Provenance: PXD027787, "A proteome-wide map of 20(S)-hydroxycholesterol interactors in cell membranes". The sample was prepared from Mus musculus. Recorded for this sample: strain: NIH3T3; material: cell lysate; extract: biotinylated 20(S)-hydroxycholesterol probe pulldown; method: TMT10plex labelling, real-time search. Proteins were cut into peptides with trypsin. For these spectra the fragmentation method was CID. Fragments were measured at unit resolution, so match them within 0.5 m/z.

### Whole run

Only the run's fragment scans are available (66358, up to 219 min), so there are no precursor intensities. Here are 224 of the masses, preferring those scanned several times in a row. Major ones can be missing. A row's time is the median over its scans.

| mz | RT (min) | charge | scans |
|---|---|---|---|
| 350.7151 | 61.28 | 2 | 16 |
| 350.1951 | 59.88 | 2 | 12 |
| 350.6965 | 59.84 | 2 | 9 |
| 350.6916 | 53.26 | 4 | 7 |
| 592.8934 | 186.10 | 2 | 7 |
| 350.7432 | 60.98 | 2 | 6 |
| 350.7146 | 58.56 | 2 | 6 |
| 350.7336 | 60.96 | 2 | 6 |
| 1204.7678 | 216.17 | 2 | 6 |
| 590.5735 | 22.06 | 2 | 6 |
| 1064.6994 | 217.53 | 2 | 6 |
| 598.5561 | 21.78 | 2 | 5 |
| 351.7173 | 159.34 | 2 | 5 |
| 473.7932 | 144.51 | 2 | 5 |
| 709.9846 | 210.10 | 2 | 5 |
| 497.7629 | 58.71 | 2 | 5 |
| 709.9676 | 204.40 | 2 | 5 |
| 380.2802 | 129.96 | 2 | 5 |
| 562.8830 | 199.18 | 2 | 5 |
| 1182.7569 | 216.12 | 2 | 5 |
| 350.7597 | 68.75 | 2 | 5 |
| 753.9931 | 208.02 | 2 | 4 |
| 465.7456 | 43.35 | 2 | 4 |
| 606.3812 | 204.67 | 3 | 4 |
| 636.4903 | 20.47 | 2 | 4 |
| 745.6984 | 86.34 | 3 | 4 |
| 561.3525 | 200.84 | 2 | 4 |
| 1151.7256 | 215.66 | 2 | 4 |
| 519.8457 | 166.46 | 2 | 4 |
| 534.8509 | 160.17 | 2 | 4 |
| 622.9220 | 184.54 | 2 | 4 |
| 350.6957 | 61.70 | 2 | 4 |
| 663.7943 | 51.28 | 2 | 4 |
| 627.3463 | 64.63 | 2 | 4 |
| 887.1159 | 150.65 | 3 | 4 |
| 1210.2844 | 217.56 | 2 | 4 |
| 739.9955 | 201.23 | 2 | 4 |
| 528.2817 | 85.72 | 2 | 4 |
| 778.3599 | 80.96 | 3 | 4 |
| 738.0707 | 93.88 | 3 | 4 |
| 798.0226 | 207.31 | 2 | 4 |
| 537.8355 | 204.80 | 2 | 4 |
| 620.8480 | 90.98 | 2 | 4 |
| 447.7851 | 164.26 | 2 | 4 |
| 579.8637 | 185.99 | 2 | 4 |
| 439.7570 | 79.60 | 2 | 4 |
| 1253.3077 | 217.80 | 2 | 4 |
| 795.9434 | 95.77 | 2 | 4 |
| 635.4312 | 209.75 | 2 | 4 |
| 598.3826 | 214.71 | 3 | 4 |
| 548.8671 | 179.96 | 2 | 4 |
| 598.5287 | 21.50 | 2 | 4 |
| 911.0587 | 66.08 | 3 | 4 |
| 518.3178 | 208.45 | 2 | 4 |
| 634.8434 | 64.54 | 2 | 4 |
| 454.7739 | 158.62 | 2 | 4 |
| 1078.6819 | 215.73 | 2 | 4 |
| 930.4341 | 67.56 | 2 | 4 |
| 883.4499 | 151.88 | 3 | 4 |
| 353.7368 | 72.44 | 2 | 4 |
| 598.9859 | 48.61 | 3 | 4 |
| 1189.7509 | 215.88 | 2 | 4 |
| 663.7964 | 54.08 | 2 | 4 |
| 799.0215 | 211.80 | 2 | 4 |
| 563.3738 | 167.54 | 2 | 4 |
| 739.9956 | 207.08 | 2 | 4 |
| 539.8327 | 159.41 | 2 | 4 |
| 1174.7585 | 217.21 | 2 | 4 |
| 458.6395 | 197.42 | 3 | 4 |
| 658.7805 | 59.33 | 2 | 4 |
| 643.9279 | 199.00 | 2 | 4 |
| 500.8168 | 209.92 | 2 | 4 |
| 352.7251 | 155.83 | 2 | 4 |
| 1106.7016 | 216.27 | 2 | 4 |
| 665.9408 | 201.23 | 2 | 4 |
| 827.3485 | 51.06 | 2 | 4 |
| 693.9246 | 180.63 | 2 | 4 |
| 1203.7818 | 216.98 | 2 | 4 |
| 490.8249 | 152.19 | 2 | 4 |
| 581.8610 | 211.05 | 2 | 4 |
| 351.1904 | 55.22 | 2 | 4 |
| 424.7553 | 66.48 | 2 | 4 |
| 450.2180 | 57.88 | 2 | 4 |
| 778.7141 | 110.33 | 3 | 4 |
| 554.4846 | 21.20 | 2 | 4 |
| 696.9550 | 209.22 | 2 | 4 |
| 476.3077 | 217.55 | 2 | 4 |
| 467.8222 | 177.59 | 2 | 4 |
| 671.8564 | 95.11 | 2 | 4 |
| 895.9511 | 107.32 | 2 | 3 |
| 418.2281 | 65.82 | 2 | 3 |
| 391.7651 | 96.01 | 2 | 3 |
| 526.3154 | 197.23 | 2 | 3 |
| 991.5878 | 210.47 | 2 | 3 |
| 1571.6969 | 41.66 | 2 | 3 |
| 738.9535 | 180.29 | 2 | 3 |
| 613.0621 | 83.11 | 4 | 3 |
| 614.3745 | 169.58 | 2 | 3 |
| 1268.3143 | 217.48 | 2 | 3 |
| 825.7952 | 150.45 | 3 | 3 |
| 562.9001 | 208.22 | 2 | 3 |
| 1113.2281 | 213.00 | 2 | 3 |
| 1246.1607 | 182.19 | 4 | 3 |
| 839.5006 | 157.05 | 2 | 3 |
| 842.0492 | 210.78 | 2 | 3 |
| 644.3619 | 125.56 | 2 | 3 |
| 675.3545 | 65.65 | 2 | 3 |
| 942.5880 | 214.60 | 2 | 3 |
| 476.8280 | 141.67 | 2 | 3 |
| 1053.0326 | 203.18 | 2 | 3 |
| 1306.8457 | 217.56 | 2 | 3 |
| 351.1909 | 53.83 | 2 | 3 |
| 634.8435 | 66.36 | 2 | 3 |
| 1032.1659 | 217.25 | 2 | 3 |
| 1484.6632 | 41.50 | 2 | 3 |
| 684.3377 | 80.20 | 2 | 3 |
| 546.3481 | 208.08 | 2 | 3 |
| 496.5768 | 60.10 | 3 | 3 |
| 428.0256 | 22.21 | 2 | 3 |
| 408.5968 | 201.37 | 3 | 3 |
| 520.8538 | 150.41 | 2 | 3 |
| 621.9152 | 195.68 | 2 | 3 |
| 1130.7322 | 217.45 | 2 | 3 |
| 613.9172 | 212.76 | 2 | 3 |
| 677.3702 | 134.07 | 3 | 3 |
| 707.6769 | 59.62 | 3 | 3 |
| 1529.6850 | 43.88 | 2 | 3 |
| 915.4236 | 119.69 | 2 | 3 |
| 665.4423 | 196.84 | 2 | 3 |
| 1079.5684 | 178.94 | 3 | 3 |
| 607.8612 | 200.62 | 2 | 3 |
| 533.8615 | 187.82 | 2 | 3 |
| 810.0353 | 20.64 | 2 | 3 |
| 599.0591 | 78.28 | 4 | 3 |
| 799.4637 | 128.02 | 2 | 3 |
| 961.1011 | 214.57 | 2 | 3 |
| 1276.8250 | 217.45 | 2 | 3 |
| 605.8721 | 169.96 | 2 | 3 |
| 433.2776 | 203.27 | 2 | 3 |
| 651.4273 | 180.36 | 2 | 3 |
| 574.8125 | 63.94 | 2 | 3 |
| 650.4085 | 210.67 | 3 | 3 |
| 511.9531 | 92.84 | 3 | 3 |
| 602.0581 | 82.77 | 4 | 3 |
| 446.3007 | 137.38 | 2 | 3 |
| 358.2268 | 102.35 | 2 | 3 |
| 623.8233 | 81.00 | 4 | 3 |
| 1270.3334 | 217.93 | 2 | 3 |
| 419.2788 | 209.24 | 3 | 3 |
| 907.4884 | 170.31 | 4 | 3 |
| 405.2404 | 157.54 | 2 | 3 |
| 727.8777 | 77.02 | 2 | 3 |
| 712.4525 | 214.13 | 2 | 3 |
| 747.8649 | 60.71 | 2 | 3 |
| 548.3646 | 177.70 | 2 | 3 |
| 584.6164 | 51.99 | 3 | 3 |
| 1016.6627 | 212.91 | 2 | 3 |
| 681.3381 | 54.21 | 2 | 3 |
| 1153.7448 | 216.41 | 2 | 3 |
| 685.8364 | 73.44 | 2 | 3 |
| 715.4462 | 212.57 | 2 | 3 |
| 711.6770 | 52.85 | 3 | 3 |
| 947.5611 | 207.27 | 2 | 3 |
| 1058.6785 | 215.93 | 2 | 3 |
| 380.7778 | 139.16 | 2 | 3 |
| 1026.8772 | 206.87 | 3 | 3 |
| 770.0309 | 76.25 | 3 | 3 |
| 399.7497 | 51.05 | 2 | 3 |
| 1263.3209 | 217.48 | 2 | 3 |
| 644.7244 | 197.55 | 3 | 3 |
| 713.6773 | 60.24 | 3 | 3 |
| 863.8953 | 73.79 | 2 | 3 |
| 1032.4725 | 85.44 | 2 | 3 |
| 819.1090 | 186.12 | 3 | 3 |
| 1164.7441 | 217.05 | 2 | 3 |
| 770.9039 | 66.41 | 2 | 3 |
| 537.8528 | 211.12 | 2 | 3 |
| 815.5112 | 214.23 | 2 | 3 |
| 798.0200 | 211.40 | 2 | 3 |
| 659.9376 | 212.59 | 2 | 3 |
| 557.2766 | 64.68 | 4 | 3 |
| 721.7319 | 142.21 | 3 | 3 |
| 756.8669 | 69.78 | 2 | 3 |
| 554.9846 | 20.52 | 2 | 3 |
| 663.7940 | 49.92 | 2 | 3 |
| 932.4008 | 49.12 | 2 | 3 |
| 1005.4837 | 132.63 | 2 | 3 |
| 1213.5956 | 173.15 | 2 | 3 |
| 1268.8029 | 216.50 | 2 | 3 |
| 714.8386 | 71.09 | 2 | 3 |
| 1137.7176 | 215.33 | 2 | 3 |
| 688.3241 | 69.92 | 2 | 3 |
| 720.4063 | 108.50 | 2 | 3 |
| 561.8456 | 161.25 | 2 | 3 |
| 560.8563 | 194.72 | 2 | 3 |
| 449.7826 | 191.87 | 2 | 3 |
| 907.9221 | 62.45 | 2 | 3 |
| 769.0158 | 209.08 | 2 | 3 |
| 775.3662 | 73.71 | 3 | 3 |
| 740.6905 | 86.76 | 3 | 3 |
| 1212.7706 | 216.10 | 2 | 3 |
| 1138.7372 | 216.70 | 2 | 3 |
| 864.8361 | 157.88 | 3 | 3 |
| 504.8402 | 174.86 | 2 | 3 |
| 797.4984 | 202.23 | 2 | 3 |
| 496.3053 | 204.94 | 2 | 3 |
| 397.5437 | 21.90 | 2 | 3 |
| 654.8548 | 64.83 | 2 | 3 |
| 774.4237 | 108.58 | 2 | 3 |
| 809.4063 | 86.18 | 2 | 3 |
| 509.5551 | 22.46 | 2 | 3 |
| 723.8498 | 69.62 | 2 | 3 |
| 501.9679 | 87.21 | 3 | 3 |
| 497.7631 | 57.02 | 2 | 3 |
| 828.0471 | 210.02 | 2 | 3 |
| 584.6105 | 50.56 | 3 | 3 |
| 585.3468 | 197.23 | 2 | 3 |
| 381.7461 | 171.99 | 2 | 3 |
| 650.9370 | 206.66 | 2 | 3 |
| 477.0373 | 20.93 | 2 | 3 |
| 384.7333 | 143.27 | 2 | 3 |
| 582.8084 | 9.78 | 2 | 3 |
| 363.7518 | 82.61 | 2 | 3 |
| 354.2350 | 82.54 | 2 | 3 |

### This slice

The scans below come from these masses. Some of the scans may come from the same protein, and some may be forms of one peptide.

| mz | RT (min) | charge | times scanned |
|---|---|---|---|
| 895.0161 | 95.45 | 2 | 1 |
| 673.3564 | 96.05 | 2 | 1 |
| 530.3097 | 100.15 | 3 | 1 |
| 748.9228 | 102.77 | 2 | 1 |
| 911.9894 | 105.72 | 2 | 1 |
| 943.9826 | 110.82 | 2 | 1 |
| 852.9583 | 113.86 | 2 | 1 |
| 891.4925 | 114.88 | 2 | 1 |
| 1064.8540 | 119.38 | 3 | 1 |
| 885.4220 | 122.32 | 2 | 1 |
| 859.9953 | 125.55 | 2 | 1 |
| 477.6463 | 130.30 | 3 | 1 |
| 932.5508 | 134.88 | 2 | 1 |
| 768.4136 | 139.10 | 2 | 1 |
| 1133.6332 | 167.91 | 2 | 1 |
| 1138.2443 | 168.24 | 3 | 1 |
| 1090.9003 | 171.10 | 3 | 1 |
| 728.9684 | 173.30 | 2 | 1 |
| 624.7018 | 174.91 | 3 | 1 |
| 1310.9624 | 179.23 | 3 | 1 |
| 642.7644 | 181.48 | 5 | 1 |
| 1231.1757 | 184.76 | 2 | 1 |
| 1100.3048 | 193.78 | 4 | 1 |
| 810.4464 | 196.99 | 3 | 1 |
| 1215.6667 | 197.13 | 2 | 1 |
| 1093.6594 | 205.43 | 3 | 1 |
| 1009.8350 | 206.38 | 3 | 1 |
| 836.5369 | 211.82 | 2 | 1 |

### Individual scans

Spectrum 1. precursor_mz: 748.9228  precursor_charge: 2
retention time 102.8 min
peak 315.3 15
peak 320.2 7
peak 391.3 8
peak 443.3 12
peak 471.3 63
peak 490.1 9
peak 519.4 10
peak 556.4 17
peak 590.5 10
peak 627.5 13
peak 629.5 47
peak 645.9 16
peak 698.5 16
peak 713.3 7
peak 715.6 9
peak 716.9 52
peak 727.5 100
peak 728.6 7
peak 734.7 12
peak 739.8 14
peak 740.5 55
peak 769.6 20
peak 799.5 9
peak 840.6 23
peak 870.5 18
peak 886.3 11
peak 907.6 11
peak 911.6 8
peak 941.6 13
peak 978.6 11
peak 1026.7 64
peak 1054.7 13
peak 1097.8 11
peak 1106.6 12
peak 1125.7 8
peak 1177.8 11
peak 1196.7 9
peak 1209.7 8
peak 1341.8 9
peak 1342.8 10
Peak annotations: [(471.3, "y_4"), (799.5, "y_8"), (870.5, "y_9 +A"), (941.6, "y_10 +A"), (1054.7, "y_11 +L"), (1125.7, "y_12 +A"), (1196.7, "y_13 +A"), (443.3, "b_3 +(+229.16)-AAA"), (556.4, "b_4 +L"), (627.5, "b_5 +A"), (698.5, "b_6 +A"), (769.6, "b_7 +A"), (840.6, "b_8 +A"), (911.6, "b_9 +A"), (1026.7, "b_10 +D"), (1097.8, "b_11 +A"), (391.3, "y_8-H2O^2+"), (739.8, "precursor-H2O^2+")]
First choice: (+229.16)-AAALAAAAADAPQR, probability 99%
Source protein: NEDD4 family-interacting protein 2 (Ndfip2, Q91ZP6)

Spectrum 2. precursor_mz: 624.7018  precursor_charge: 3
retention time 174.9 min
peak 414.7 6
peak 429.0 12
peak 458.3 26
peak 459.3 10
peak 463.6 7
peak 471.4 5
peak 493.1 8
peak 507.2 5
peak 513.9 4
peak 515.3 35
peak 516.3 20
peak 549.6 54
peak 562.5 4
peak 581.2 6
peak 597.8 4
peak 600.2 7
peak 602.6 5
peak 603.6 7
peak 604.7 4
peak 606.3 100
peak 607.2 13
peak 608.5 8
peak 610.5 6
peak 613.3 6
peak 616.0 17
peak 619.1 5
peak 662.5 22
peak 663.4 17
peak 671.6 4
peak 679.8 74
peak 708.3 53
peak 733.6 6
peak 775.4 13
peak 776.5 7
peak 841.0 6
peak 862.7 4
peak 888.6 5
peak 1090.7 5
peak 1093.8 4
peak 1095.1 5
Peak annotations: [(458.3, "y_4"), (515.3, "y_5 +G"), (662.5, "y_6 +F"), (775.4, "y_7 +L"), (888.6, "y_8 +L"), (671.6, "b_5"), (429.0, "b_7^2+ +NA"), (493.1, "b_8^2+ +Q"), (549.6, "b_9^2+ +L"), (606.3, "b_10^2+ +L"), (679.8, "b_11^2+ +F"), (708.3, "y_13^2+ or b_12^2+"), (459.3, "y_4 iso1"), (776.5, "y_7 iso1")]
First choice: (+229.16)-GGLLTNAQLLFGPSVR, probability 90%
Source protein: Small ribosomal subunit protein uS2m (Mrps2, Q924T2)

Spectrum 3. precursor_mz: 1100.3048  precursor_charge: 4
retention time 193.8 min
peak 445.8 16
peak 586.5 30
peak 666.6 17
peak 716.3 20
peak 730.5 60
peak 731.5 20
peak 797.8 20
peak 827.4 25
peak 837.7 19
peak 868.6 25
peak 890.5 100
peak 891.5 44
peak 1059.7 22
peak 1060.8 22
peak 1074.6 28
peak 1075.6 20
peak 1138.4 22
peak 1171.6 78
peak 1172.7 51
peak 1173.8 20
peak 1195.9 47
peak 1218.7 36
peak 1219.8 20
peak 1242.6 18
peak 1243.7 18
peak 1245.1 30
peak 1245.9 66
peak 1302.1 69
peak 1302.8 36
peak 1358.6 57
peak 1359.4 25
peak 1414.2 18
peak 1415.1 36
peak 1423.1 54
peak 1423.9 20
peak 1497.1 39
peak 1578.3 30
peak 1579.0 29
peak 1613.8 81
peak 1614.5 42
Peak annotations: [(730.5, "y_4"), (890.5, "y_5 +C(+57.02)"), (445.8, "y_5^2+"), (1218.7, "b_9"), (666.6, "b_10^2+ +I"), (716.3, "b_11^2+ +V"), (837.7, "b_13^2+ +NE"), (1138.4, "b_16^2+ +EDK(+229.16)"), (1195.9, "b_17^2+ +D"), (1245.1, "b_18^2+ +V"), (1302.1, "b_19^2+ +L"), (1358.6, "b_20^2+ +I"), (1423.1, "b_21^2+ +E"), (1578.3, "b_23^2+ +FY"), (1613.8, "b_24^2+ +A"), (731.5, "y_4 iso1"), (891.5, "y_5 iso1"), (1219.8, "b_9 iso1")]
First choice: (+229.16)-VVVAENFDDIVNEEDK(+229.16)DVLIEFYAPWC(+57.02)GHC(+57.02)K(+229.16), probability 90%
Source protein: Protein disulfide-isomerase A3 (Pdia3, P27773)

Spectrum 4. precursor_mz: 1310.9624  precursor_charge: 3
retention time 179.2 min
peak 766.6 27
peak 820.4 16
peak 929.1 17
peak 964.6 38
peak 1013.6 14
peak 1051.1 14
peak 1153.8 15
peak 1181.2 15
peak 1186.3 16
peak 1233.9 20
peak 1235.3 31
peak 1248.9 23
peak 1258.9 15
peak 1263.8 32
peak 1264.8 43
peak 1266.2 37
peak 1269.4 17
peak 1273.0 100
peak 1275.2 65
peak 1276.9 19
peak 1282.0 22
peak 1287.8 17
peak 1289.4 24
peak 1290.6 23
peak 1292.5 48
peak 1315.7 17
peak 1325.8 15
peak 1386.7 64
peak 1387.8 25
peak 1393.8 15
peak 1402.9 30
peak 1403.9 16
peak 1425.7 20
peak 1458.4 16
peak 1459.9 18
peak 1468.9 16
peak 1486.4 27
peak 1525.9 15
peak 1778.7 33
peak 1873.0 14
Peak annotations: [(766.6, "y_4"), (1468.9, "y_10"), (1013.6, "y_16^2+"), (1273.0, "y_21^2+"), (820.4, "b_5"), (1315.7, "b_9"), (1386.7, "b_10 +A"), (1289.4, "b_22^2+"), (1402.9, "b_24^2+ +NI"), (1263.8, "y_21-H2O^2+"), (1393.8, "b_24-H2O^2+"), (1387.8, "b_10 iso1")]
First choice: (+229.16)-SSWVMTC(+57.02)AYAPSGNYVAC(+57.02)GGLDNIC(+57.02)SIYNLK(+229.16) picked at isotope +1, probability 40%; alternatively (+229.16)-SSWVMTC(+57.02)AYAPSGN(+0.98)YVAC(+57.02)GGLDNIC(+57.02)SIYNLK(+229.16), probability 10%; alternatively (+229.16)-SSWVMTC(+57.02)AYAPSGNYVAC(+57.02)GGLDN(+0.98)IC(+57.02)SIYNLK(+229.16), probability 5%
Source protein: Guanine nucleotide-binding protein G(I)/G(S)/G(T) subunit beta-1 (Gnb1, P62874) (or a close relative), if the peptide is right

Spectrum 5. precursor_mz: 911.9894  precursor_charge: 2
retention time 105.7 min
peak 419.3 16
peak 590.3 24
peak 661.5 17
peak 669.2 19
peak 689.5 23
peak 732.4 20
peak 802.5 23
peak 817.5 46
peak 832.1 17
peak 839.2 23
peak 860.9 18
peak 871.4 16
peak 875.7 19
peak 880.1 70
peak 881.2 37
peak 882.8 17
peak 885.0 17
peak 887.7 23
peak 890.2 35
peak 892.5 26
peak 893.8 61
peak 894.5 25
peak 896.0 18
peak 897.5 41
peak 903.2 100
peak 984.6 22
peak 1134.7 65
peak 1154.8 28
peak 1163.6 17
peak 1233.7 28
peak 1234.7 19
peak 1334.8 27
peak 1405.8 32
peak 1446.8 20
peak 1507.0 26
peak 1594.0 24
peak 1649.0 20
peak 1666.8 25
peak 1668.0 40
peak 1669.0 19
Peak annotations: [(732.4, "y_7"), (892.5, "y_8 +C(+57.02)"), (590.3, "b_4"), (689.5, "b_5 +V"), (817.5, "b_6 +Q"), (661.5, "a_5")]
First choice: (+229.16)-STATVQIC(+57.02)SGSVNLR picked at isotope +1, probability 85%
Source protein: Protein odr-4 homolog (Odr4, Q4PJX1)

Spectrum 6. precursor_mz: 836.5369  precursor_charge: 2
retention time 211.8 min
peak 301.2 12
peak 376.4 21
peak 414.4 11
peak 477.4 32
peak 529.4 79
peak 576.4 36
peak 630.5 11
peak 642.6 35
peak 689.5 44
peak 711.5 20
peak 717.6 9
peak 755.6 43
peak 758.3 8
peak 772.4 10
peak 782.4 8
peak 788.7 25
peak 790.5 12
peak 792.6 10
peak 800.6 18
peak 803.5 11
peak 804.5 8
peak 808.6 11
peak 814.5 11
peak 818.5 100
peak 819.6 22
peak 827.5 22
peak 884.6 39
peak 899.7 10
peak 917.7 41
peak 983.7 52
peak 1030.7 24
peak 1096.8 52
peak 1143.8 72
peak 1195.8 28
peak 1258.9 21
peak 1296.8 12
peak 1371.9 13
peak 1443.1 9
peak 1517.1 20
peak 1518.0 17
Peak annotations: [(376.4, "y_1 +K(+229.16)"), (477.4, "y_2 +T"), (576.4, "y_3 +V"), (689.5, "y_4 +L"), (788.7, "y_5 +V"), (917.7, "y_6 +E"), (1030.7, "y_7 +I"), (1143.8, "y_8 +L"), (1258.9, "y_9 +D"), (1371.9, "y_10 +L"), (301.2, "b_1 +(+229.16)-A"), (414.4, "b_2 +L"), (529.4, "b_3 +D"), (642.6, "b_4 +L"), (755.6, "b_5 +I"), (884.6, "b_6 +E"), (983.7, "b_7 +V"), (1096.8, "b_8 +L"), (1195.8, "b_9 +V"), (1296.8, "b_10 +T"), (899.7, "y_6-H2O"), (827.5, "precursor-H2O^2+")]
First choice: (+229.16)-ALDLIEVLVTK(+229.16), probability 99%
Source protein: Myb-binding protein 1A (Mybbp1a, Q7TPV4)

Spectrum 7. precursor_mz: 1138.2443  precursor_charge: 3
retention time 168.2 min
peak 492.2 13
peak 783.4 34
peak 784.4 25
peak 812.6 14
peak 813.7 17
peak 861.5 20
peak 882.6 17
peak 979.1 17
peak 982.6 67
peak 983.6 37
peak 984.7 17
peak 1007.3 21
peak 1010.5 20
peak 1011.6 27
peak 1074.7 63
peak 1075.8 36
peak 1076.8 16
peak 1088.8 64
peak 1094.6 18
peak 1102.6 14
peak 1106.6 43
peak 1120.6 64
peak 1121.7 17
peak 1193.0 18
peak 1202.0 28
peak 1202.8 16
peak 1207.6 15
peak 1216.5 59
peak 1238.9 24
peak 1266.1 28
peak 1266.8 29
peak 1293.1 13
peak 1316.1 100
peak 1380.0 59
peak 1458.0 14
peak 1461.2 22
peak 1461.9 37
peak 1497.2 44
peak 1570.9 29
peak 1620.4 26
Peak annotations: [(492.2, "y_4"), (783.4, "y_6 +QY"), (882.6, "y_7 +V"), (1010.5, "y_8 +Q"), (1458.0, "y_12"), (813.7, "b_5"), (861.5, "b_14^2+"), (1007.3, "b_17^2+ +FSG"), (1088.8, "b_18^2+ +Y"), (1202.0, "b_20^2+ +VQ"), (1266.1, "b_21^2+ +Q"), (1316.1, "b_22^2+ +V"), (1380.0, "b_23^2+ +Q"), (1461.2, "b_24^2+ +Y"), (1497.2, "b_25^2+ +A"), (1120.6, "y_9-H2O"), (1193.0, "b_20-H2O^2+"), (1121.7, "y_9-H2O iso1")]
First choice: (+229.16)-THTQ(+0.98)DAVPLTLGQEFSGYVQQVQYAM(+15.99)VR, probability 60%; alternatively (+229.16)-THTQDAVPLTLGQ(+0.98)EFSGYVQQVQYAM(+15.99)VR, probability 20%
These differ only in where the modification sits.
Source protein: Fumarate hydratase, mitochondrial (Fh, P97807), if the peptide is right

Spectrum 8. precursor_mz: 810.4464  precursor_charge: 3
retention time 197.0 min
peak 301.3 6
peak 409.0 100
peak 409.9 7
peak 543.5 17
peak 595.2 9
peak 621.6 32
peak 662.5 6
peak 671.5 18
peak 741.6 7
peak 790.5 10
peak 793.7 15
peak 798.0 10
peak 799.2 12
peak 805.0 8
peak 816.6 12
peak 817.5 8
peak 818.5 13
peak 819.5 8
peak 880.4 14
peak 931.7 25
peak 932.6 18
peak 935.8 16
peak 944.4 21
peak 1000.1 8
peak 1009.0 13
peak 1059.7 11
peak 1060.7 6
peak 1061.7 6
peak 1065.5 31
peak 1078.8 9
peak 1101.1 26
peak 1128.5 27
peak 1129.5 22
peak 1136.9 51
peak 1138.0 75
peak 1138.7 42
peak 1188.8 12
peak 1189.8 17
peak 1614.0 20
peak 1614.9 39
Peak annotations: [(816.6, "y_5"), (409.0, "y_5^2+"), (1078.8, "y_7 +FD"), (621.6, "y_8^2+ +Y"), (880.4, "y_12^2+"), (944.4, "y_13^2+ +Q"), (1009.0, "y_14^2+ +E"), (1065.5, "y_15^2+ +L"), (301.3, "b_1 +(+229.16)-A"), (543.5, "b_3 +LE"), (671.5, "b_4 +Q"), (818.5, "b_5 +F"), (1059.7, "b_7 +LQ"), (1188.8, "b_8 +E"), (595.2, "b_8^2+"), (1614.0, "b_11 +YFD"), (1128.5, "b_15^2+"), (790.5, "a_5"), (931.7, "y_6 or b_6"), (817.5, "y_5 iso1"), (819.5, "b_5 iso1")]
First choice: (+229.16)-ALEQFLQEYFDGNLK(+229.16)R, probability 99%
Source protein: Protein disulfide-isomerase A3 (Pdia3, P27773)

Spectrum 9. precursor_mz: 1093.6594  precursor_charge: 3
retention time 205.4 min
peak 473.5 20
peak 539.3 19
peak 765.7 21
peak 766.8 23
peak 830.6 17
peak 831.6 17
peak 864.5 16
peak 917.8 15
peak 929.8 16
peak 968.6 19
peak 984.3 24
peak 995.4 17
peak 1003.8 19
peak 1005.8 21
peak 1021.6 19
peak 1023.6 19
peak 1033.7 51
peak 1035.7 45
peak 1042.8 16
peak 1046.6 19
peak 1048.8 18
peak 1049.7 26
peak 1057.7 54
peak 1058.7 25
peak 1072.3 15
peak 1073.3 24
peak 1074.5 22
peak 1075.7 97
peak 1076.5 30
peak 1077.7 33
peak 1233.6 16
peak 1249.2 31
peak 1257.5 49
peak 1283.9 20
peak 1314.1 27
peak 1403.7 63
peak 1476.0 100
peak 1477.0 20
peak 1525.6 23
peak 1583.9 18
Peak annotations: [(473.5, "y_2 +PK(+229.16)"), (830.6, "y_3 +K(+229.16)"), (929.8, "y_4 +V"), (1042.8, "y_5 +I"), (1257.5, "y_19^2+"), (1314.1, "y_20^2+ +L"), (984.3, "y_23^3+ +PLL"), (539.3, "b_3 +(+229.16)-VPL"), (765.7, "b_5 +LL"), (1075.7, "b_8 +PNV"), (1476.0, "b_12"), (1403.7, "b_22^2+"), (1049.7, "y_15-H2O^2+"), (1057.7, "b_8-H2O"), (1023.6, "y_14^2+ or b_17-H2O^2+"), (1076.5, "b_8 iso1"), (1477.0, "b_12 iso1")]
First choice: (+229.16)-VPLLLPNVSALESQIEMGN(+0.98)IVK(+229.16)PK(+229.16) picked at isotope +1, probability 45%; alternatively (+229.16)-VPLLLPNVSALESQIEMGNIVK(+229.16)PK(+229.16) picked at isotope +2, probability 40%
The extra dalton could be deamidation or an isotope peak.
Source protein: Reticulon-4 (Rtn4, Q99P72)

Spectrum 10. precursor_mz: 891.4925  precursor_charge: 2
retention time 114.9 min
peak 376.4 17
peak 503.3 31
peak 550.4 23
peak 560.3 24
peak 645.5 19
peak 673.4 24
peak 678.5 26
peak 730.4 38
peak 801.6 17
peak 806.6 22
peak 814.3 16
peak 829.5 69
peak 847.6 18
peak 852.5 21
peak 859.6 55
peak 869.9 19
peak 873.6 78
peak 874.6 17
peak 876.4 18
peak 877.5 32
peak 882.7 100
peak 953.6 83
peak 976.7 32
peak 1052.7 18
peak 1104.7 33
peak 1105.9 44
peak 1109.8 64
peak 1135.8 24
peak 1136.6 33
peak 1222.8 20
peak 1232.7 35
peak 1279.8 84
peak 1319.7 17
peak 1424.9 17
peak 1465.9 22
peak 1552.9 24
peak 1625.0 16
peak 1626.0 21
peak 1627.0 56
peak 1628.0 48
Peak annotations: [(376.4, "y_1 +K(+229.16)"), (550.4, "y_3 +SS"), (678.5, "y_4 +Q"), (806.6, "y_5 +Q"), (953.6, "y_6 +F"), (1052.7, "y_7 +V"), (1109.8, "y_8 +G"), (1222.8, "y_9 +L"), (1279.8, "y_10 +G"), (1465.9, "y_12 +GE"), (503.3, "b_3 +(+229.16)-SGE"), (560.3, "b_4 +G"), (673.4, "b_5 +L"), (730.4, "b_6 +G"), (829.5, "b_7 +V"), (976.7, "b_8 +F"), (1104.7, "b_9 +Q"), (1232.7, "b_10 +Q"), (1319.7, "b_11 +S"), (645.5, "a_5"), (801.6, "a_7"), (882.7, "precursor-H2O^2+")]
First choice: (+229.16)-SGEGLGVFQQSSK(+229.16), probability 99%
Source protein: Solute carrier family 15 member 4 (Slc15a4, Q91W98)

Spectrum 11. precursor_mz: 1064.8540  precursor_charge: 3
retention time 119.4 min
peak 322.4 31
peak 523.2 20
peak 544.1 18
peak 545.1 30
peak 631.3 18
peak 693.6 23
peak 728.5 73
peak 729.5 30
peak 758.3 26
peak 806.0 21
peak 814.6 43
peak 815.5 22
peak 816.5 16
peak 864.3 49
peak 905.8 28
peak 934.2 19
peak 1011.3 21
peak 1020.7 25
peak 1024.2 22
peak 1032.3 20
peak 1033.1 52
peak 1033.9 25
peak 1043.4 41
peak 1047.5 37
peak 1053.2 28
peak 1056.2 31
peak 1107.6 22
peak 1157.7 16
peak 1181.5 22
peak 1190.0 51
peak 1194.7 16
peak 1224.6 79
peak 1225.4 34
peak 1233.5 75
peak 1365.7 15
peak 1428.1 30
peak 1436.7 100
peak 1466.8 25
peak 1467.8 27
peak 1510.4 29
Peak annotations: [(322.4, "y_2 +FR"), (631.3, "y_5 +PPD"), (728.5, "y_6 +P"), (815.5, "y_7 +S"), (1107.6, "y_9 +YE"), (1194.7, "y_10 +S"), (1365.7, "y_12 +GN"), (1466.8, "y_13 +T"), (1020.7, "b_7"), (1157.7, "b_8 +H"), (693.6, "b_10^2+ +NN"), (758.3, "b_11^2+ +E"), (814.6, "b_12^2+ +L"), (864.3, "b_13^2+ +V"), (1043.4, "b_17^2+"), (1190.0, "b_19^2+ +YE"), (905.8, "b_14-H2O^2+"), (934.2, "b_15-H2O^2+"), (1233.5, "y_21^2+ or b_20^2+"), (729.5, "y_6 iso1"), (1467.8, "y_13 iso1")]
First choice: (+229.16)-GQVTLYEHNNELVTGNSYESPPPDFR, probability 99%
Source protein: Aladin (Aaas, P58742)

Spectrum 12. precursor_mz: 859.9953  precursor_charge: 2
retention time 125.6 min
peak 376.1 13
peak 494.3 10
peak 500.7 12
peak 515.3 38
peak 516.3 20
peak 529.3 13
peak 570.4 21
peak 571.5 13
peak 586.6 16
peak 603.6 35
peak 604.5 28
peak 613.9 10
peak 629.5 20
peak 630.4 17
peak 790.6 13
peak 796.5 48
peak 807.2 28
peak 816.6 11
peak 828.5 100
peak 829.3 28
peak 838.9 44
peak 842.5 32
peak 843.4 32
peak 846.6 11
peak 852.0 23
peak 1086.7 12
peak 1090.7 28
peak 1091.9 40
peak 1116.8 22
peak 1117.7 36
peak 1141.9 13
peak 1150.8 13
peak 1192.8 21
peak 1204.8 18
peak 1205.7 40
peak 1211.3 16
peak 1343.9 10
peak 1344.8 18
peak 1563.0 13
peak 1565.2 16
Peak annotations: [(603.6, "y_3 +QVK(+229.16)"), (846.6, "y_6 +GAD"), (1090.7, "y_8 +PF"), (629.5, "b_4"), (1116.8, "b_9"), (1343.9, "b_11 +QV"), (586.6, "y_3-NH3"), (852.0, "precursor-NH3^2+")]
First choice: (+229.16)-ANITPFGADQVK(+229.16), probability 90%
Source protein: Solute carrier family 15 member 4 (Slc15a4, Q91W98)

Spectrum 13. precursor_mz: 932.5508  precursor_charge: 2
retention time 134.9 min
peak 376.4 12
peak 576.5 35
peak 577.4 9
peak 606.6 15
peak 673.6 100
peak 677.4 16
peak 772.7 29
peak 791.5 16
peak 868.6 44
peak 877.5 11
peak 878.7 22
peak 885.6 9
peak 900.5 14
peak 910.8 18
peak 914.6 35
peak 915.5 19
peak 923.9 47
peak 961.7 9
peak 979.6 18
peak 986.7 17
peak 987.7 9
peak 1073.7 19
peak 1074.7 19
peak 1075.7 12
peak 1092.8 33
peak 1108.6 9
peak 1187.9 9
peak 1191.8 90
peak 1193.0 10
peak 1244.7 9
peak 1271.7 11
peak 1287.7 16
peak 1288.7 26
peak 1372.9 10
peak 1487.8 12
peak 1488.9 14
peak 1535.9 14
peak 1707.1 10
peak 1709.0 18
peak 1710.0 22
Peak annotations: [(376.4, "y_1 +K(+229.16)"), (576.5, "y_3 +SL"), (673.6, "y_4 +P"), (772.7, "y_5 +V"), (885.6, "y_6 +I"), (986.7, "y_7 +T"), (1073.7, "y_8 +S"), (1187.9, "y_9 +N"), (1372.9, "y_11 +NA"), (1535.9, "y_12 +Y"), (606.6, "b_3 +(+229.16)-VYN"), (677.4, "b_4 +A"), (791.5, "b_5 +N"), (979.6, "b_7 +ST"), (1092.8, "b_8 +I"), (1191.8, "b_9 +V"), (1288.7, "b_10 +P"), (1488.9, "b_12 +SL"), (868.6, "y_6-NH3"), (961.7, "b_7-H2O"), (1074.7, "b_8-H2O"), (1271.7, "b_10-NH3"), (923.9, "precursor-H2O^2+"), (577.4, "y_3 iso1"), (987.7, "y_7 iso1"), (1075.7, "b_8-H2O iso1")]
First choice: (+229.16)-VYNANSTIVPSLK(+229.16), probability 99%
Source protein: Aladin (Aaas, P58742)

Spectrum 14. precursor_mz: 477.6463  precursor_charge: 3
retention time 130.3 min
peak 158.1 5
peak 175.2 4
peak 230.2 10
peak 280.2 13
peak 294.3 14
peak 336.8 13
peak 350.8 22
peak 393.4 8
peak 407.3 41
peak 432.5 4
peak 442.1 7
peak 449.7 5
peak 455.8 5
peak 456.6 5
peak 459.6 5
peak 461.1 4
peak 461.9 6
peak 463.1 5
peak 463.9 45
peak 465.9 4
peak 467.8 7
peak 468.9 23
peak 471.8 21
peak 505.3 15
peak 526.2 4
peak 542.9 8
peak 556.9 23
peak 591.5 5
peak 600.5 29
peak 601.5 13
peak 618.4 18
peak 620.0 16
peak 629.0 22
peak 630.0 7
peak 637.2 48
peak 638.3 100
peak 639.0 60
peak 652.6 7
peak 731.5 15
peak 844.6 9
Peak annotations: [(175.2, "y_1 +R"), (505.3, "y_4 +WSG"), (618.4, "y_5 +L"), (731.5, "y_6 +L"), (844.6, "y_7 +I"), (294.3, "b_1^2+ +(+229.16)-K(+229.16)"), (350.8, "b_2^2+ +I"), (407.3, "b_3^2+ +L"), (463.9, "b_4^2+ +L"), (556.9, "b_5^2+ +W"), (600.5, "b_6^2+ +S"), (629.0, "b_7^2+ +G"), (158.1, "y_1-NH3"), (591.5, "b_6-H2O^2+"), (620.0, "b_7-H2O^2+"), (471.8, "precursor-H2O^3+")]
First choice: (+229.16)-K(+229.16)ILLWSGR, probability 99%
Source protein: Protein FAM162A (Fam162a, Q9D6U8)

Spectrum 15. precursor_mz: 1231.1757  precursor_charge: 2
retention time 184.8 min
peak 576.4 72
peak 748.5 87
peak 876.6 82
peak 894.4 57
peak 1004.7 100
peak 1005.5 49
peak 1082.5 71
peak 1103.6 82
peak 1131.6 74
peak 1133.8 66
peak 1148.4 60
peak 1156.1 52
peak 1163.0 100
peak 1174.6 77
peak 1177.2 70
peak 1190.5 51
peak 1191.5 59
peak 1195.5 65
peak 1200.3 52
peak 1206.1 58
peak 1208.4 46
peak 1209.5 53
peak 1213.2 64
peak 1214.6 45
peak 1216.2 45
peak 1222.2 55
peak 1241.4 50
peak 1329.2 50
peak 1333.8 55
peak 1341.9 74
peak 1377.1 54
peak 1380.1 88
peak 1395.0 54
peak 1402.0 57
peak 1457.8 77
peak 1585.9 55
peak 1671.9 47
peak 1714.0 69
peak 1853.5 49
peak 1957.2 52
Peak annotations: [(576.4, "y_3 +AEK(+229.16)"), (1082.5, "y_7"), (748.5, "b_4"), (876.6, "b_5 +Q"), (1004.7, "b_6 +Q"), (1103.6, "b_7 +V"), (1005.5, "b_6 iso1")]
First choice: (+229.16)-LYLEQQVQFYETIAEK(+229.16) picked at isotope +1, probability 40%; alternatively (+229.16)-LYLEQQVQ(+0.98)FYETIAEK(+229.16), probability 20%
The extra dalton could be deamidation or an isotope peak.
Source protein: Sorting nexin-9 (Snx9, Q91VH2), if the peptide is right

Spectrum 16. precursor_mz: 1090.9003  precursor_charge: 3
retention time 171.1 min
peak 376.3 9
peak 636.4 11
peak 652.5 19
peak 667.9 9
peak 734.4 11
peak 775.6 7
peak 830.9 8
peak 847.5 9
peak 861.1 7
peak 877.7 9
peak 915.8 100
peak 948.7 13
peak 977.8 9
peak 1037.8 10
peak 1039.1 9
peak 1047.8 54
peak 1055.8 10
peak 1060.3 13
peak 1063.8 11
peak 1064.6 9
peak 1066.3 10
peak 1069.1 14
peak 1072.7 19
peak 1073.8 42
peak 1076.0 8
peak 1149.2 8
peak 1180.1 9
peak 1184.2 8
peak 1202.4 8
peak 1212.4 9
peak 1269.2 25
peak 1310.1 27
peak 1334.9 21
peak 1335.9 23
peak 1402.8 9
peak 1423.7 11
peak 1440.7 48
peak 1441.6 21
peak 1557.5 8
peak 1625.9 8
Peak annotations: [(376.3, "y_1 +K(+229.16)"), (652.5, "y_3 +FE"), (1334.9, "y_7"), (667.9, "y_7^2+"), (915.8, "y_11^2+"), (1212.4, "y_16^2+"), (1269.2, "y_17^2+ +L"), (734.4, "b_5"), (847.5, "b_6 +L"), (1440.7, "b_11"), (1073.8, "b_17^2+"), (1310.1, "b_19^2+ +K(+229.16)D"), (1441.6, "b_11 iso1")]
First choice: (+229.16)-STSNDLGC(+57.02)TC(+57.02)DPWIVPIK(+229.16)DFEK(+229.16) picked at isotope +1, probability 90%
Source protein: Ectonucleotide pyrophosphatase/phosphodiesterase family member 1 (Enpp1, P06802)

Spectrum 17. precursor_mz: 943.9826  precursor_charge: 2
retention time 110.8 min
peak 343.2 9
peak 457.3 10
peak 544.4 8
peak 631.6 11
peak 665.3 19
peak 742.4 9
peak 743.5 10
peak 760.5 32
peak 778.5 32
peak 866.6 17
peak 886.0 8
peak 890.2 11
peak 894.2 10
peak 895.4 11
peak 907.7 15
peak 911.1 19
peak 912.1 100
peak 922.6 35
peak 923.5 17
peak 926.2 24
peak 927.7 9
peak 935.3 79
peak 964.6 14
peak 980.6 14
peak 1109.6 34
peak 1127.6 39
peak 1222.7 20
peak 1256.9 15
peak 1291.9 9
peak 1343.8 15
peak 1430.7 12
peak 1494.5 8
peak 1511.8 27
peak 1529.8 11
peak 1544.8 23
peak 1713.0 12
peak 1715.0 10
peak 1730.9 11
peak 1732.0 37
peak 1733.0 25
Peak annotations: [(665.3, "y_3 +C(+57.02)EK(+229.16)"), (778.5, "y_4 +L"), (907.7, "y_5 +E"), (964.6, "y_6 +G"), (1127.6, "y_7 +Y"), (1256.9, "y_8 +E"), (1343.8, "y_9 +S"), (1430.7, "y_10 +S"), (1544.8, "y_11 +N"), (457.3, "b_2 +(+229.16)-LN"), (544.4, "b_3 +S"), (631.6, "b_4 +S"), (760.5, "b_5 +E"), (980.6, "b_7 +YG"), (1109.6, "b_8 +E"), (1222.7, "b_9 +L"), (1511.8, "b_11 +C(+57.02)E"), (742.4, "b_5-H2O"), (743.5, "b_5-NH3"), (935.3, "precursor-H2O^2+")]
First choice: (+229.16)-LNSSEYGELC(+57.02)EK(+229.16), probability 99%
Source protein: E3 ubiquitin-protein ligase TM129 (Tmem129, Q8K304)

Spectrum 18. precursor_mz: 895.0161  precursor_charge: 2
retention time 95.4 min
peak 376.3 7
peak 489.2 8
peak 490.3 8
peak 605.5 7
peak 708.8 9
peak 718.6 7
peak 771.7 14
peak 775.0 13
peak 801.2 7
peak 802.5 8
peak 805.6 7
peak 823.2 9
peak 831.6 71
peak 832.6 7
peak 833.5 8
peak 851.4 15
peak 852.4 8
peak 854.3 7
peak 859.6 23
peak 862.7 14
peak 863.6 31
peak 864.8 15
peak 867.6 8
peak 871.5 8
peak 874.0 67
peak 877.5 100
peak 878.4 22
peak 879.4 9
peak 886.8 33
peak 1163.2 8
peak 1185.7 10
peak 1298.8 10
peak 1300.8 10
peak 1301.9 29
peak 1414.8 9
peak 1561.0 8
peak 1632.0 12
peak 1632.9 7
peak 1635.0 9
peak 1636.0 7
Peak annotations: [(376.3, "y_1 +K(+229.16)"), (605.5, "y_4 +TGA"), (718.6, "y_5 +I"), (1300.8, "y_11"), (489.2, "b_3 +(+229.16)-AST"), (801.2, "b_6 +PSQ"), (871.5, "y_7-H2O"), (1185.7, "y_10-H2O"), (886.8, "precursor-NH3^2+")]
First choice: (+229.16)-ASTPSQVNGITGAK(+229.16), probability 90%
Source protein: Myb-binding protein 1A (Mybbp1a, Q7TPV4)

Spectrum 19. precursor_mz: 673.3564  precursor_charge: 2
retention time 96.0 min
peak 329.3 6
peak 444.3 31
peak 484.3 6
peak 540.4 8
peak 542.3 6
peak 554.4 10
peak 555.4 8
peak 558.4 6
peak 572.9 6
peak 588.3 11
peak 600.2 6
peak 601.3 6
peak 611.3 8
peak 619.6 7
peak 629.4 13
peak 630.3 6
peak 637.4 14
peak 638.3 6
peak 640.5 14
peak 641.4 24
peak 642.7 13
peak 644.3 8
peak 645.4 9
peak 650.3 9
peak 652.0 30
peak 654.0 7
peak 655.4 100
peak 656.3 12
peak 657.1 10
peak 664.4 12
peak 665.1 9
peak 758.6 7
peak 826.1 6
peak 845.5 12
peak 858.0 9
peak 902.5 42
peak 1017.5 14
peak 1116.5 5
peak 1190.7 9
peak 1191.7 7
Peak annotations: [(588.3, "y_6"), (902.5, "y_8 +WQ"), (1017.5, "y_9 +D"), (329.3, "b_1 +(+229.16)-V"), (444.3, "b_2 +D"), (758.6, "b_4 +WQ"), (845.5, "b_5 +S"), (484.3, "y_5-NH3"), (664.4, "precursor-H2O^2+")]
First choice: (+229.16)-VDWQSPAGTR, probability 99%
Source protein: Transmembrane protein 177 (Tmem177, Q8BPE4)

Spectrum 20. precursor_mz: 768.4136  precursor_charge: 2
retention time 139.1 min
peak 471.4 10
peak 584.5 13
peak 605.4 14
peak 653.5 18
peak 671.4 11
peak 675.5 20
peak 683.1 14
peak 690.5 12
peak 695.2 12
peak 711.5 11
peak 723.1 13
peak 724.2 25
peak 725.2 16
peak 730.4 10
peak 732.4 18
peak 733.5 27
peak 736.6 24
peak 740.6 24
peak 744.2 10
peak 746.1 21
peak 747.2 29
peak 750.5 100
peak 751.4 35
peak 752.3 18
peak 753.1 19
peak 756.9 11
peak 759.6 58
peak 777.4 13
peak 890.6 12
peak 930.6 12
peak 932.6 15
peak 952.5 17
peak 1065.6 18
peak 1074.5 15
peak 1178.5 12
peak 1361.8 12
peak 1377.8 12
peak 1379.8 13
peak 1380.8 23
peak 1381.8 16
Peak annotations: [(952.5, "y_8"), (1065.6, "y_9 +L"), (1178.5, "y_10 +L"), (471.4, "b_3 +(+229.16)-GAL"), (584.5, "b_4 +L"), (671.4, "b_5 +S"), (930.6, "b_7 +VC(+57.02)"), (1361.8, "b_11"), (653.5, "b_5-H2O"), (759.6, "precursor-H2O^2+")]
First choice: (+229.16)-GALLSVC(+57.02)WSTGR, probability 99%
Source protein: Aladin (Aaas, P58742)

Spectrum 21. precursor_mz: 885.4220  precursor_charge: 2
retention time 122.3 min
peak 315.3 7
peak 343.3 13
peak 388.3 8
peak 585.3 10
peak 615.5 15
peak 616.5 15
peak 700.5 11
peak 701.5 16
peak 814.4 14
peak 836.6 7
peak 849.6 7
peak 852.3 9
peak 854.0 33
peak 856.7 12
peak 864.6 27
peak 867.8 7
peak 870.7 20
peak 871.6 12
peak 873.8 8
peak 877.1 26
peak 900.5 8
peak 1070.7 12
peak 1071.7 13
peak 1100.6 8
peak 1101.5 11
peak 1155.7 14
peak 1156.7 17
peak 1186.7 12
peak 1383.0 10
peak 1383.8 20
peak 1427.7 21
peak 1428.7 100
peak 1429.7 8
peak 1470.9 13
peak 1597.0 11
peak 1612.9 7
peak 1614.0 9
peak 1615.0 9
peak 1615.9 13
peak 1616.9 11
Peak annotations: [(585.3, "y_4"), (900.5, "y_6 +WE"), (1100.6, "y_8 +AE"), (615.5, "y_9^2+ +E"), (1427.7, "y_11 +PT"), (343.3, "b_1 +(+229.16)-L"), (870.7, "b_6"), (315.3, "a_1"), (871.6, "b_6 iso1")]
First choice: (+229.16)-LPTEAEWEYSC(+57.02)R, probability 90%
Source protein: Formylglycine-generating enzyme (Sumf1, Q8R0F3)

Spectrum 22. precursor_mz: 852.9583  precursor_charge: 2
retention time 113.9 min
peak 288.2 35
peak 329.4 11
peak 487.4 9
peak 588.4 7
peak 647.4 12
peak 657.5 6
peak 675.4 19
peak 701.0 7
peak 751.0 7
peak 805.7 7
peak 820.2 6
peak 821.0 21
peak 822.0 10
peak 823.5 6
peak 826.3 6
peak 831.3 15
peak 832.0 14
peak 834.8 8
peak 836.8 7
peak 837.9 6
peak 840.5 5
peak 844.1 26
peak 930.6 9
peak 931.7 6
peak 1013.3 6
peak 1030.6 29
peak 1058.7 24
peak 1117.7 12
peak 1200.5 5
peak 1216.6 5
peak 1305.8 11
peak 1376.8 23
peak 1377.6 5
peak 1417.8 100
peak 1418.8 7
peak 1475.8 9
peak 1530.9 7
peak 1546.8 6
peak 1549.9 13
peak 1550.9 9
Peak annotations: [(288.2, "y_2 +IR"), (647.4, "y_5 +PFD"), (1030.6, "y_9"), (1117.7, "y_10 +S"), (1305.8, "y_12 +ST"), (1376.8, "y_13 +A"), (329.4, "b_1 +(+229.16)-V"), (487.4, "b_3 +AS"), (588.4, "b_4 +T"), (675.4, "b_5 +S"), (930.6, "b_8 +PGT"), (1058.7, "b_9 +Q"), (1417.8, "b_12 +PFD"), (1530.9, "b_13 +I"), (657.5, "b_5-H2O"), (844.1, "precursor-H2O^2+"), (931.7, "b_8 iso1"), (1377.6, "y_13 iso1"), (1418.8, "b_12 iso1")]
First choice: (+229.16)-VASTSPGTQPFDIR, probability 99%
Source protein: E3 ubiquitin-protein ligase TM129 (Tmem129, Q8K304)

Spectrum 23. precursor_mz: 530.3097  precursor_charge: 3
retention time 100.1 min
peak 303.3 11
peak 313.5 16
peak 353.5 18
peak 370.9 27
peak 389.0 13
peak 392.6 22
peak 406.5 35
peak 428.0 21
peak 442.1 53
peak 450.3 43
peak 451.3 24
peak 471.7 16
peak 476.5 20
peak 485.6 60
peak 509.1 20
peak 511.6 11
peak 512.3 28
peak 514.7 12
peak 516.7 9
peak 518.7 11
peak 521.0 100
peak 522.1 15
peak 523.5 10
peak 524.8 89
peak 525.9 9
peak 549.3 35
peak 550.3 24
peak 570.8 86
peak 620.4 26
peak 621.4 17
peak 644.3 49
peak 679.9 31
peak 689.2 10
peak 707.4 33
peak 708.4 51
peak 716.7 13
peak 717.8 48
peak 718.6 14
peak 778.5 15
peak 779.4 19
Peak annotations: [(303.3, "y_3 +AGR"), (450.3, "y_4 +F"), (549.3, "y_5 +V"), (620.4, "y_6 +A"), (707.4, "y_7 +S"), (778.5, "y_8 +A"), (518.7, "y_11^2+ +VSA"), (370.9, "b_5^2+"), (406.5, "b_6^2+ +A"), (442.1, "b_7^2+ +A"), (485.6, "b_8^2+ +S"), (521.0, "b_9^2+ +A"), (570.8, "b_10^2+ +V"), (644.3, "b_11^2+ +F"), (476.5, "b_8-H2O^2+"), (524.8, "precursor-H2O^3+")]
First choice: (+229.16)-RPAVSAASAVFAGR, probability 99%
Source protein: Solute carrier family 15 member 4 (Slc15a4, Q91W98)

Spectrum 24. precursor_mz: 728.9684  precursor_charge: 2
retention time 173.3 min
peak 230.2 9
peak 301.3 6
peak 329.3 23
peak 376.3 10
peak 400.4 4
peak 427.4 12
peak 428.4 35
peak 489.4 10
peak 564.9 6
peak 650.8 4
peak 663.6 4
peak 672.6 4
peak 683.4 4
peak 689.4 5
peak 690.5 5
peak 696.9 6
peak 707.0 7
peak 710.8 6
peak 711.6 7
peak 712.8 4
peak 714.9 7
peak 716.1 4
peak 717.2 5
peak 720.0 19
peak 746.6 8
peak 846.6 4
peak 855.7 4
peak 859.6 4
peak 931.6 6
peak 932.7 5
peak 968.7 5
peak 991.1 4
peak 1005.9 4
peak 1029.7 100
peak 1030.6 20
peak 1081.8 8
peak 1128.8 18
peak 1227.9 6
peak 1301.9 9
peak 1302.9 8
Peak annotations: [(376.3, "y_1 +K(+229.16)"), (489.4, "y_2 +L"), (689.4, "y_4 +SI"), (746.6, "y_5 +G"), (1029.7, "y_7 +PW"), (1128.8, "y_8 +V"), (564.9, "y_8^2+"), (329.3, "b_1 +(+229.16)-V"), (428.4, "b_2 +V"), (711.6, "b_4 +PW"), (855.7, "b_6 +GS"), (968.7, "b_7 +I"), (1081.8, "b_8 +L"), (672.6, "y_4-NH3"), (301.3, "a_1"), (400.4, "a_2"), (720.0, "precursor-H2O^2+"), (1030.6, "y_7 iso1")]
First choice: (+229.16)-VVPWGSILK(+229.16), probability 99%
Source protein: Sialin (Slc17a5, Q8BN82)

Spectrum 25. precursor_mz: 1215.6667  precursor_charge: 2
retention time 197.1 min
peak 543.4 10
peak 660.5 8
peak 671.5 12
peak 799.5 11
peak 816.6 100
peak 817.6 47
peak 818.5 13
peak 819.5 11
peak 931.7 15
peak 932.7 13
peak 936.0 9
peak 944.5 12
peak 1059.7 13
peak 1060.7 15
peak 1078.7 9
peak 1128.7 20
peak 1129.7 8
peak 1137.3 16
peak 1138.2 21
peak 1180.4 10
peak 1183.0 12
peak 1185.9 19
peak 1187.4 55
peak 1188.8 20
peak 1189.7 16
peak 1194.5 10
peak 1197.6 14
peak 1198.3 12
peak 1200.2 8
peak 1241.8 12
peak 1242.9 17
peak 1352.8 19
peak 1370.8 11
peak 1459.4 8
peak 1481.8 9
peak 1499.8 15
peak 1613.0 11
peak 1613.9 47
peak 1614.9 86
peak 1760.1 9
Against scan 8, this peptide measures about 1.00 Da heavier. Shared peaks include that scan's b_3, b_4, b_5, b_15^2+, y_5, y_7 and y_13^2+.
Peak annotations: [(816.6, "y_5"), (1078.7, "y_7 +FD"), (1241.8, "y_8 +Y"), (1370.8, "y_9 +E"), (1613.0, "y_11 +LQ(+0.98)"), (1760.1, "y_12 +F"), (944.5, "y_13^2+ +Q"), (543.4, "b_3 +(+229.16)-ALE"), (671.5, "b_4 +Q"), (818.5, "b_5 +F"), (1060.7, "b_7 +LQ(+0.98)"), (1189.7, "b_8 +E"), (1352.8, "b_9 +Y"), (1614.9, "b_11 +FD"), (1128.7, "b_15^2+"), (799.5, "y_5-NH3"), (1481.8, "b_10-H2O"), (931.7, "y_6 or b_6"), (1499.8, "y_10 or b_10"), (817.6, "y_5 iso1")]
First choice: (+229.16)-ALEQFLQ(+0.98)EYFDGNLK(+229.16)R, probability 55%; alternatively (+229.16)-ALEQFLQEYFDGNLK(+229.16)R picked at isotope +1, probability 35%
The extra dalton could be deamidation or an isotope peak.
Source protein: Protein disulfide-isomerase A3 (Pdia3, P27773)

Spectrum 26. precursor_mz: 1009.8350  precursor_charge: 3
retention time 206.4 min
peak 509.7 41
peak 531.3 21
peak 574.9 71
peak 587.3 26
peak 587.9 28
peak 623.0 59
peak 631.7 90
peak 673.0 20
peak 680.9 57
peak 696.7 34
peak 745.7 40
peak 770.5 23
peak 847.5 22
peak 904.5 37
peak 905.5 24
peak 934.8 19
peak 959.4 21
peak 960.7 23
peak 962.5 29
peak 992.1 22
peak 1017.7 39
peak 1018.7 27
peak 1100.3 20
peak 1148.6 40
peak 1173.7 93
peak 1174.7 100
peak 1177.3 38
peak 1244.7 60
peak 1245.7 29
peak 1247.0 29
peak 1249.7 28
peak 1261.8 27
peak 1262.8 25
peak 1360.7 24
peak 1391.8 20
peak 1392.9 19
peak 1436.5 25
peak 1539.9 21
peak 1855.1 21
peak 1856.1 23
Peak annotations: [(1173.7, "y_7"), (587.3, "y_7^2+"), (1244.7, "y_8 +A"), (1391.8, "y_9 +F"), (696.7, "y_9^2+"), (531.3, "b_3 +(+229.16)-VSD"), (847.5, "b_7"), (904.5, "b_8 +G"), (1017.7, "b_9 +L"), (1148.6, "b_10 +M"), (574.9, "b_10^2+"), (1261.8, "b_11 +L"), (631.7, "b_11^2+"), (1360.7, "b_12 +V"), (680.9, "b_12^2+"), (745.7, "b_13^2+ +E"), (1855.1, "b_16 +FFA"), (1247.0, "b_21^2+"), (905.5, "b_8 iso1"), (1018.7, "b_9 iso1"), (1245.7, "y_8 iso1"), (1262.8, "b_11 iso1"), (1392.9, "y_9 iso1"), (1856.1, "b_16 iso1")]
First choice: (+229.16)-VSDTGSAGLMLVEFFAPWC(+57.02)GHC(+57.02)K(+229.16), probability 99%
Source protein: Protein disulfide-isomerase A3 (Pdia3, P27773)

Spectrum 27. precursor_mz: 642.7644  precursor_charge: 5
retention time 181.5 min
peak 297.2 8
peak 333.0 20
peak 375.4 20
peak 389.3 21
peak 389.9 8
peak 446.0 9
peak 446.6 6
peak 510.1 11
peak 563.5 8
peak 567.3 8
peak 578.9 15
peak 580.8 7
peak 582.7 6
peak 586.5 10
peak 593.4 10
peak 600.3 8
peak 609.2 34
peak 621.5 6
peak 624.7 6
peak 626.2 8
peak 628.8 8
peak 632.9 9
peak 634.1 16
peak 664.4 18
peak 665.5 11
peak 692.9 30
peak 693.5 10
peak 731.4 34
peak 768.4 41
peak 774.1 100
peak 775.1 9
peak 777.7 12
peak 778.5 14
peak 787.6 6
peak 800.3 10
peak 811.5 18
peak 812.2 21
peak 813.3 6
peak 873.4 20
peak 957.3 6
Peak annotations: none made
First choice: unknown

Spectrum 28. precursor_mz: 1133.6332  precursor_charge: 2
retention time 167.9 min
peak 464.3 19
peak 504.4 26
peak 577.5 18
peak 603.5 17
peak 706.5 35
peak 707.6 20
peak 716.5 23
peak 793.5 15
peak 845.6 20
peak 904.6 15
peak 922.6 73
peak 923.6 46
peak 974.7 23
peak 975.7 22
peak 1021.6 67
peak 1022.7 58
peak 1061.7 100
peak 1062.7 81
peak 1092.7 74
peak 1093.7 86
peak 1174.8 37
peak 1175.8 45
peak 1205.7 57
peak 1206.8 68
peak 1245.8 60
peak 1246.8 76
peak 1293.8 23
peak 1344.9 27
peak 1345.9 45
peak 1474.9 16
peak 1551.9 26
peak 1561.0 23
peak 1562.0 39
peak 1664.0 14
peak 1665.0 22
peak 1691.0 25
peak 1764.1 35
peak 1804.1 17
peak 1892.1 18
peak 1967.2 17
Peak annotations: [(504.4, "y_2 +QK(+229.16)"), (603.5, "y_3 +V"), (716.5, "y_4 +L"), (845.6, "y_5 +E"), (974.7, "y_6 +E"), (1061.7, "y_7 +S"), (1174.8, "y_8 +I"), (1245.8, "y_9 +A"), (1344.9, "y_10 +V"), (1561.0, "y_12 +SE"), (464.3, "b_2 +(+229.16)-AY"), (577.5, "b_3 +L"), (706.5, "b_4 +E"), (793.5, "b_5 +S"), (922.6, "b_6 +E"), (1021.6, "b_7 +V"), (1092.7, "b_8 +A"), (1205.7, "b_9 +I"), (1664.0, "b_13"), (904.6, "b_6-H2O"), (707.6, "b_4 iso1"), (923.6, "b_6 iso1"), (1062.7, "y_7 iso1")]
First choice: (+229.16)-AYLESEVAISEELVQK(+229.16), probability 99%
Source protein: Reticulon-4 (Rtn4, Q99P72)

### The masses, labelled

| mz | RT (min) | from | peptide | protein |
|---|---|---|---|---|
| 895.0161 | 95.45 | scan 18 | (+229.16)-ASTPSQVNGITGAK(+229.16) | Mybbp1a |
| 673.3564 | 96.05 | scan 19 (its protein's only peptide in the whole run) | (+229.16)-VDWQSPAGTR | Tmem177 (rests on one peptide) |
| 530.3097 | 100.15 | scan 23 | (+229.16)-RPAVSAASAVFAGR | Slc15a4 |
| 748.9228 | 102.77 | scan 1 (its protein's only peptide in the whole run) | (+229.16)-AAALAAAAADAPQR | Ndfip2 (rests on one peptide) |
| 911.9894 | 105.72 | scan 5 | (+229.16)-STATVQIC(+57.02)SGSVNLR picked at isotope +1 | Odr4 |
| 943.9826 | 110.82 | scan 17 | (+229.16)-LNSSEYGELC(+57.02)EK(+229.16) | Tmem129 |
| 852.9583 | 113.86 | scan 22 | (+229.16)-VASTSPGTQPFDIR | Tmem129 |
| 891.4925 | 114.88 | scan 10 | (+229.16)-SGEGLGVFQQSSK(+229.16) | Slc15a4 |
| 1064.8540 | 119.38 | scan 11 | (+229.16)-GQVTLYEHNNELVTGNSYESPPPDFR | Aaas |
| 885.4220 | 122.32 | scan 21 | (+229.16)-LPTEAEWEYSC(+57.02)R | Sumf1 |
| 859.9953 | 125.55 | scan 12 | (+229.16)-ANITPFGADQVK(+229.16) | Slc15a4 |
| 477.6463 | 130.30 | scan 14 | (+229.16)-K(+229.16)ILLWSGR | Fam162a |
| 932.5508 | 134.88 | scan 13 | (+229.16)-VYNANSTIVPSLK(+229.16) | Aaas |
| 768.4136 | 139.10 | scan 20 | (+229.16)-GALLSVC(+57.02)WSTGR | Aaas |
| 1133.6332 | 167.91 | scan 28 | (+229.16)-AYLESEVAISEELVQK(+229.16) | Rtn4 |
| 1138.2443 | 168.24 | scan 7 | (+229.16)-THTQ(+0.98)DAVPLTLGQEFSGYVQQVQYAM(+15.99)VR (uncertain) | Fh, if the peptide is right |
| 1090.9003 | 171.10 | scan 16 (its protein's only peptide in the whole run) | (+229.16)-STSNDLGC(+57.02)TC(+57.02)DPWIVPIK(+229.16)DFEK(+229.16) picked at isotope +1 | Enpp1 (rests on one peptide) |
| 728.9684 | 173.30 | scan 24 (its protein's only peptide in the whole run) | (+229.16)-VVPWGSILK(+229.16) | Slc17a5 (rests on one peptide) |
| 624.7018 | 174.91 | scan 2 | (+229.16)-GGLLTNAQLLFGPSVR | Mrps2 |
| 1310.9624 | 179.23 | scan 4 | (+229.16)-SSWVMTC(+57.02)AYAPSGNYVAC(+57.02)GGLDNIC(+57.02)SIYNLK(+229.16) picked at isotope +1 (only a guess) | Gnb1 (or a close relative), if the peptide is right |
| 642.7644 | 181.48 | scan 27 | not assigned | - |
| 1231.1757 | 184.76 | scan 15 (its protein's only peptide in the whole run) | (+229.16)-LYLEQQVQFYETIAEK(+229.16) picked at isotope +1 (only a guess) | Snx9, if the peptide is right (rests on one peptide) |
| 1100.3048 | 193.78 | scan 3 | (+229.16)-VVVAENFDDIVNEEDK(+229.16)DVLIEFYAPWC(+57.02)GHC(+57.02)K(+229.16) | Pdia3 |
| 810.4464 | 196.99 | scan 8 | (+229.16)-ALEQFLQEYFDGNLK(+229.16)R | Pdia3 |
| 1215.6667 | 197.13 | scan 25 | (+229.16)-ALEQFLQ(+0.98)EYFDGNLK(+229.16)R (uncertain) | Pdia3 |
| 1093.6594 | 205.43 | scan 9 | (+229.16)-VPLLLPNVSALESQIEMGN(+0.98)IVK(+229.16)PK(+229.16) picked at isotope +1 (uncertain) | Rtn4 |
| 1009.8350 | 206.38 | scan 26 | (+229.16)-VSDTGSAGLMLVEFFAPWC(+57.02)GHC(+57.02)K(+229.16) | Pdia3 |
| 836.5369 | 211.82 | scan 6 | (+229.16)-ALDLIEVLVTK(+229.16) | Mybbp1a |

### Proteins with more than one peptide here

- Scans 3, 8, 25 and 26: 3 peptides of Protein disulfide-isomerase A3 (Pdia3, P27773). These scans cover residues 39-61, 348-363 and 380-410 of its 505 residues.
- Scans 6 and 18: 2 peptides of Myb-binding protein 1A (Mybbp1a, Q7TPV4). These scans cover residues 827-837 and 1230-1243 of its 1344 residues.
- Scans 9 and 28: 2 peptides of Reticulon-4 (Rtn4, Q99P72). These scans cover residues 918-941 and 1045-1060 of its 1162 residues.
- Scans 10, 12 and 23: 3 peptides of Solute carrier family 15 member 4 (Slc15a4, Q91W98). These scans cover residues 13-26, 176-187 and 281-293 of its 574 residues.
- Scans 11, 13 and 20: 3 peptides of Aladin (Aaas, P58742). These scans cover residues 14-39, 177-189 and 467-478 of its 546 residues.
- Scans 17 and 22: 2 peptides of E3 ubiquitin-protein ligase TM129 (Tmem129, Q8K304). These scans cover residues 214-239 of its 362 residues.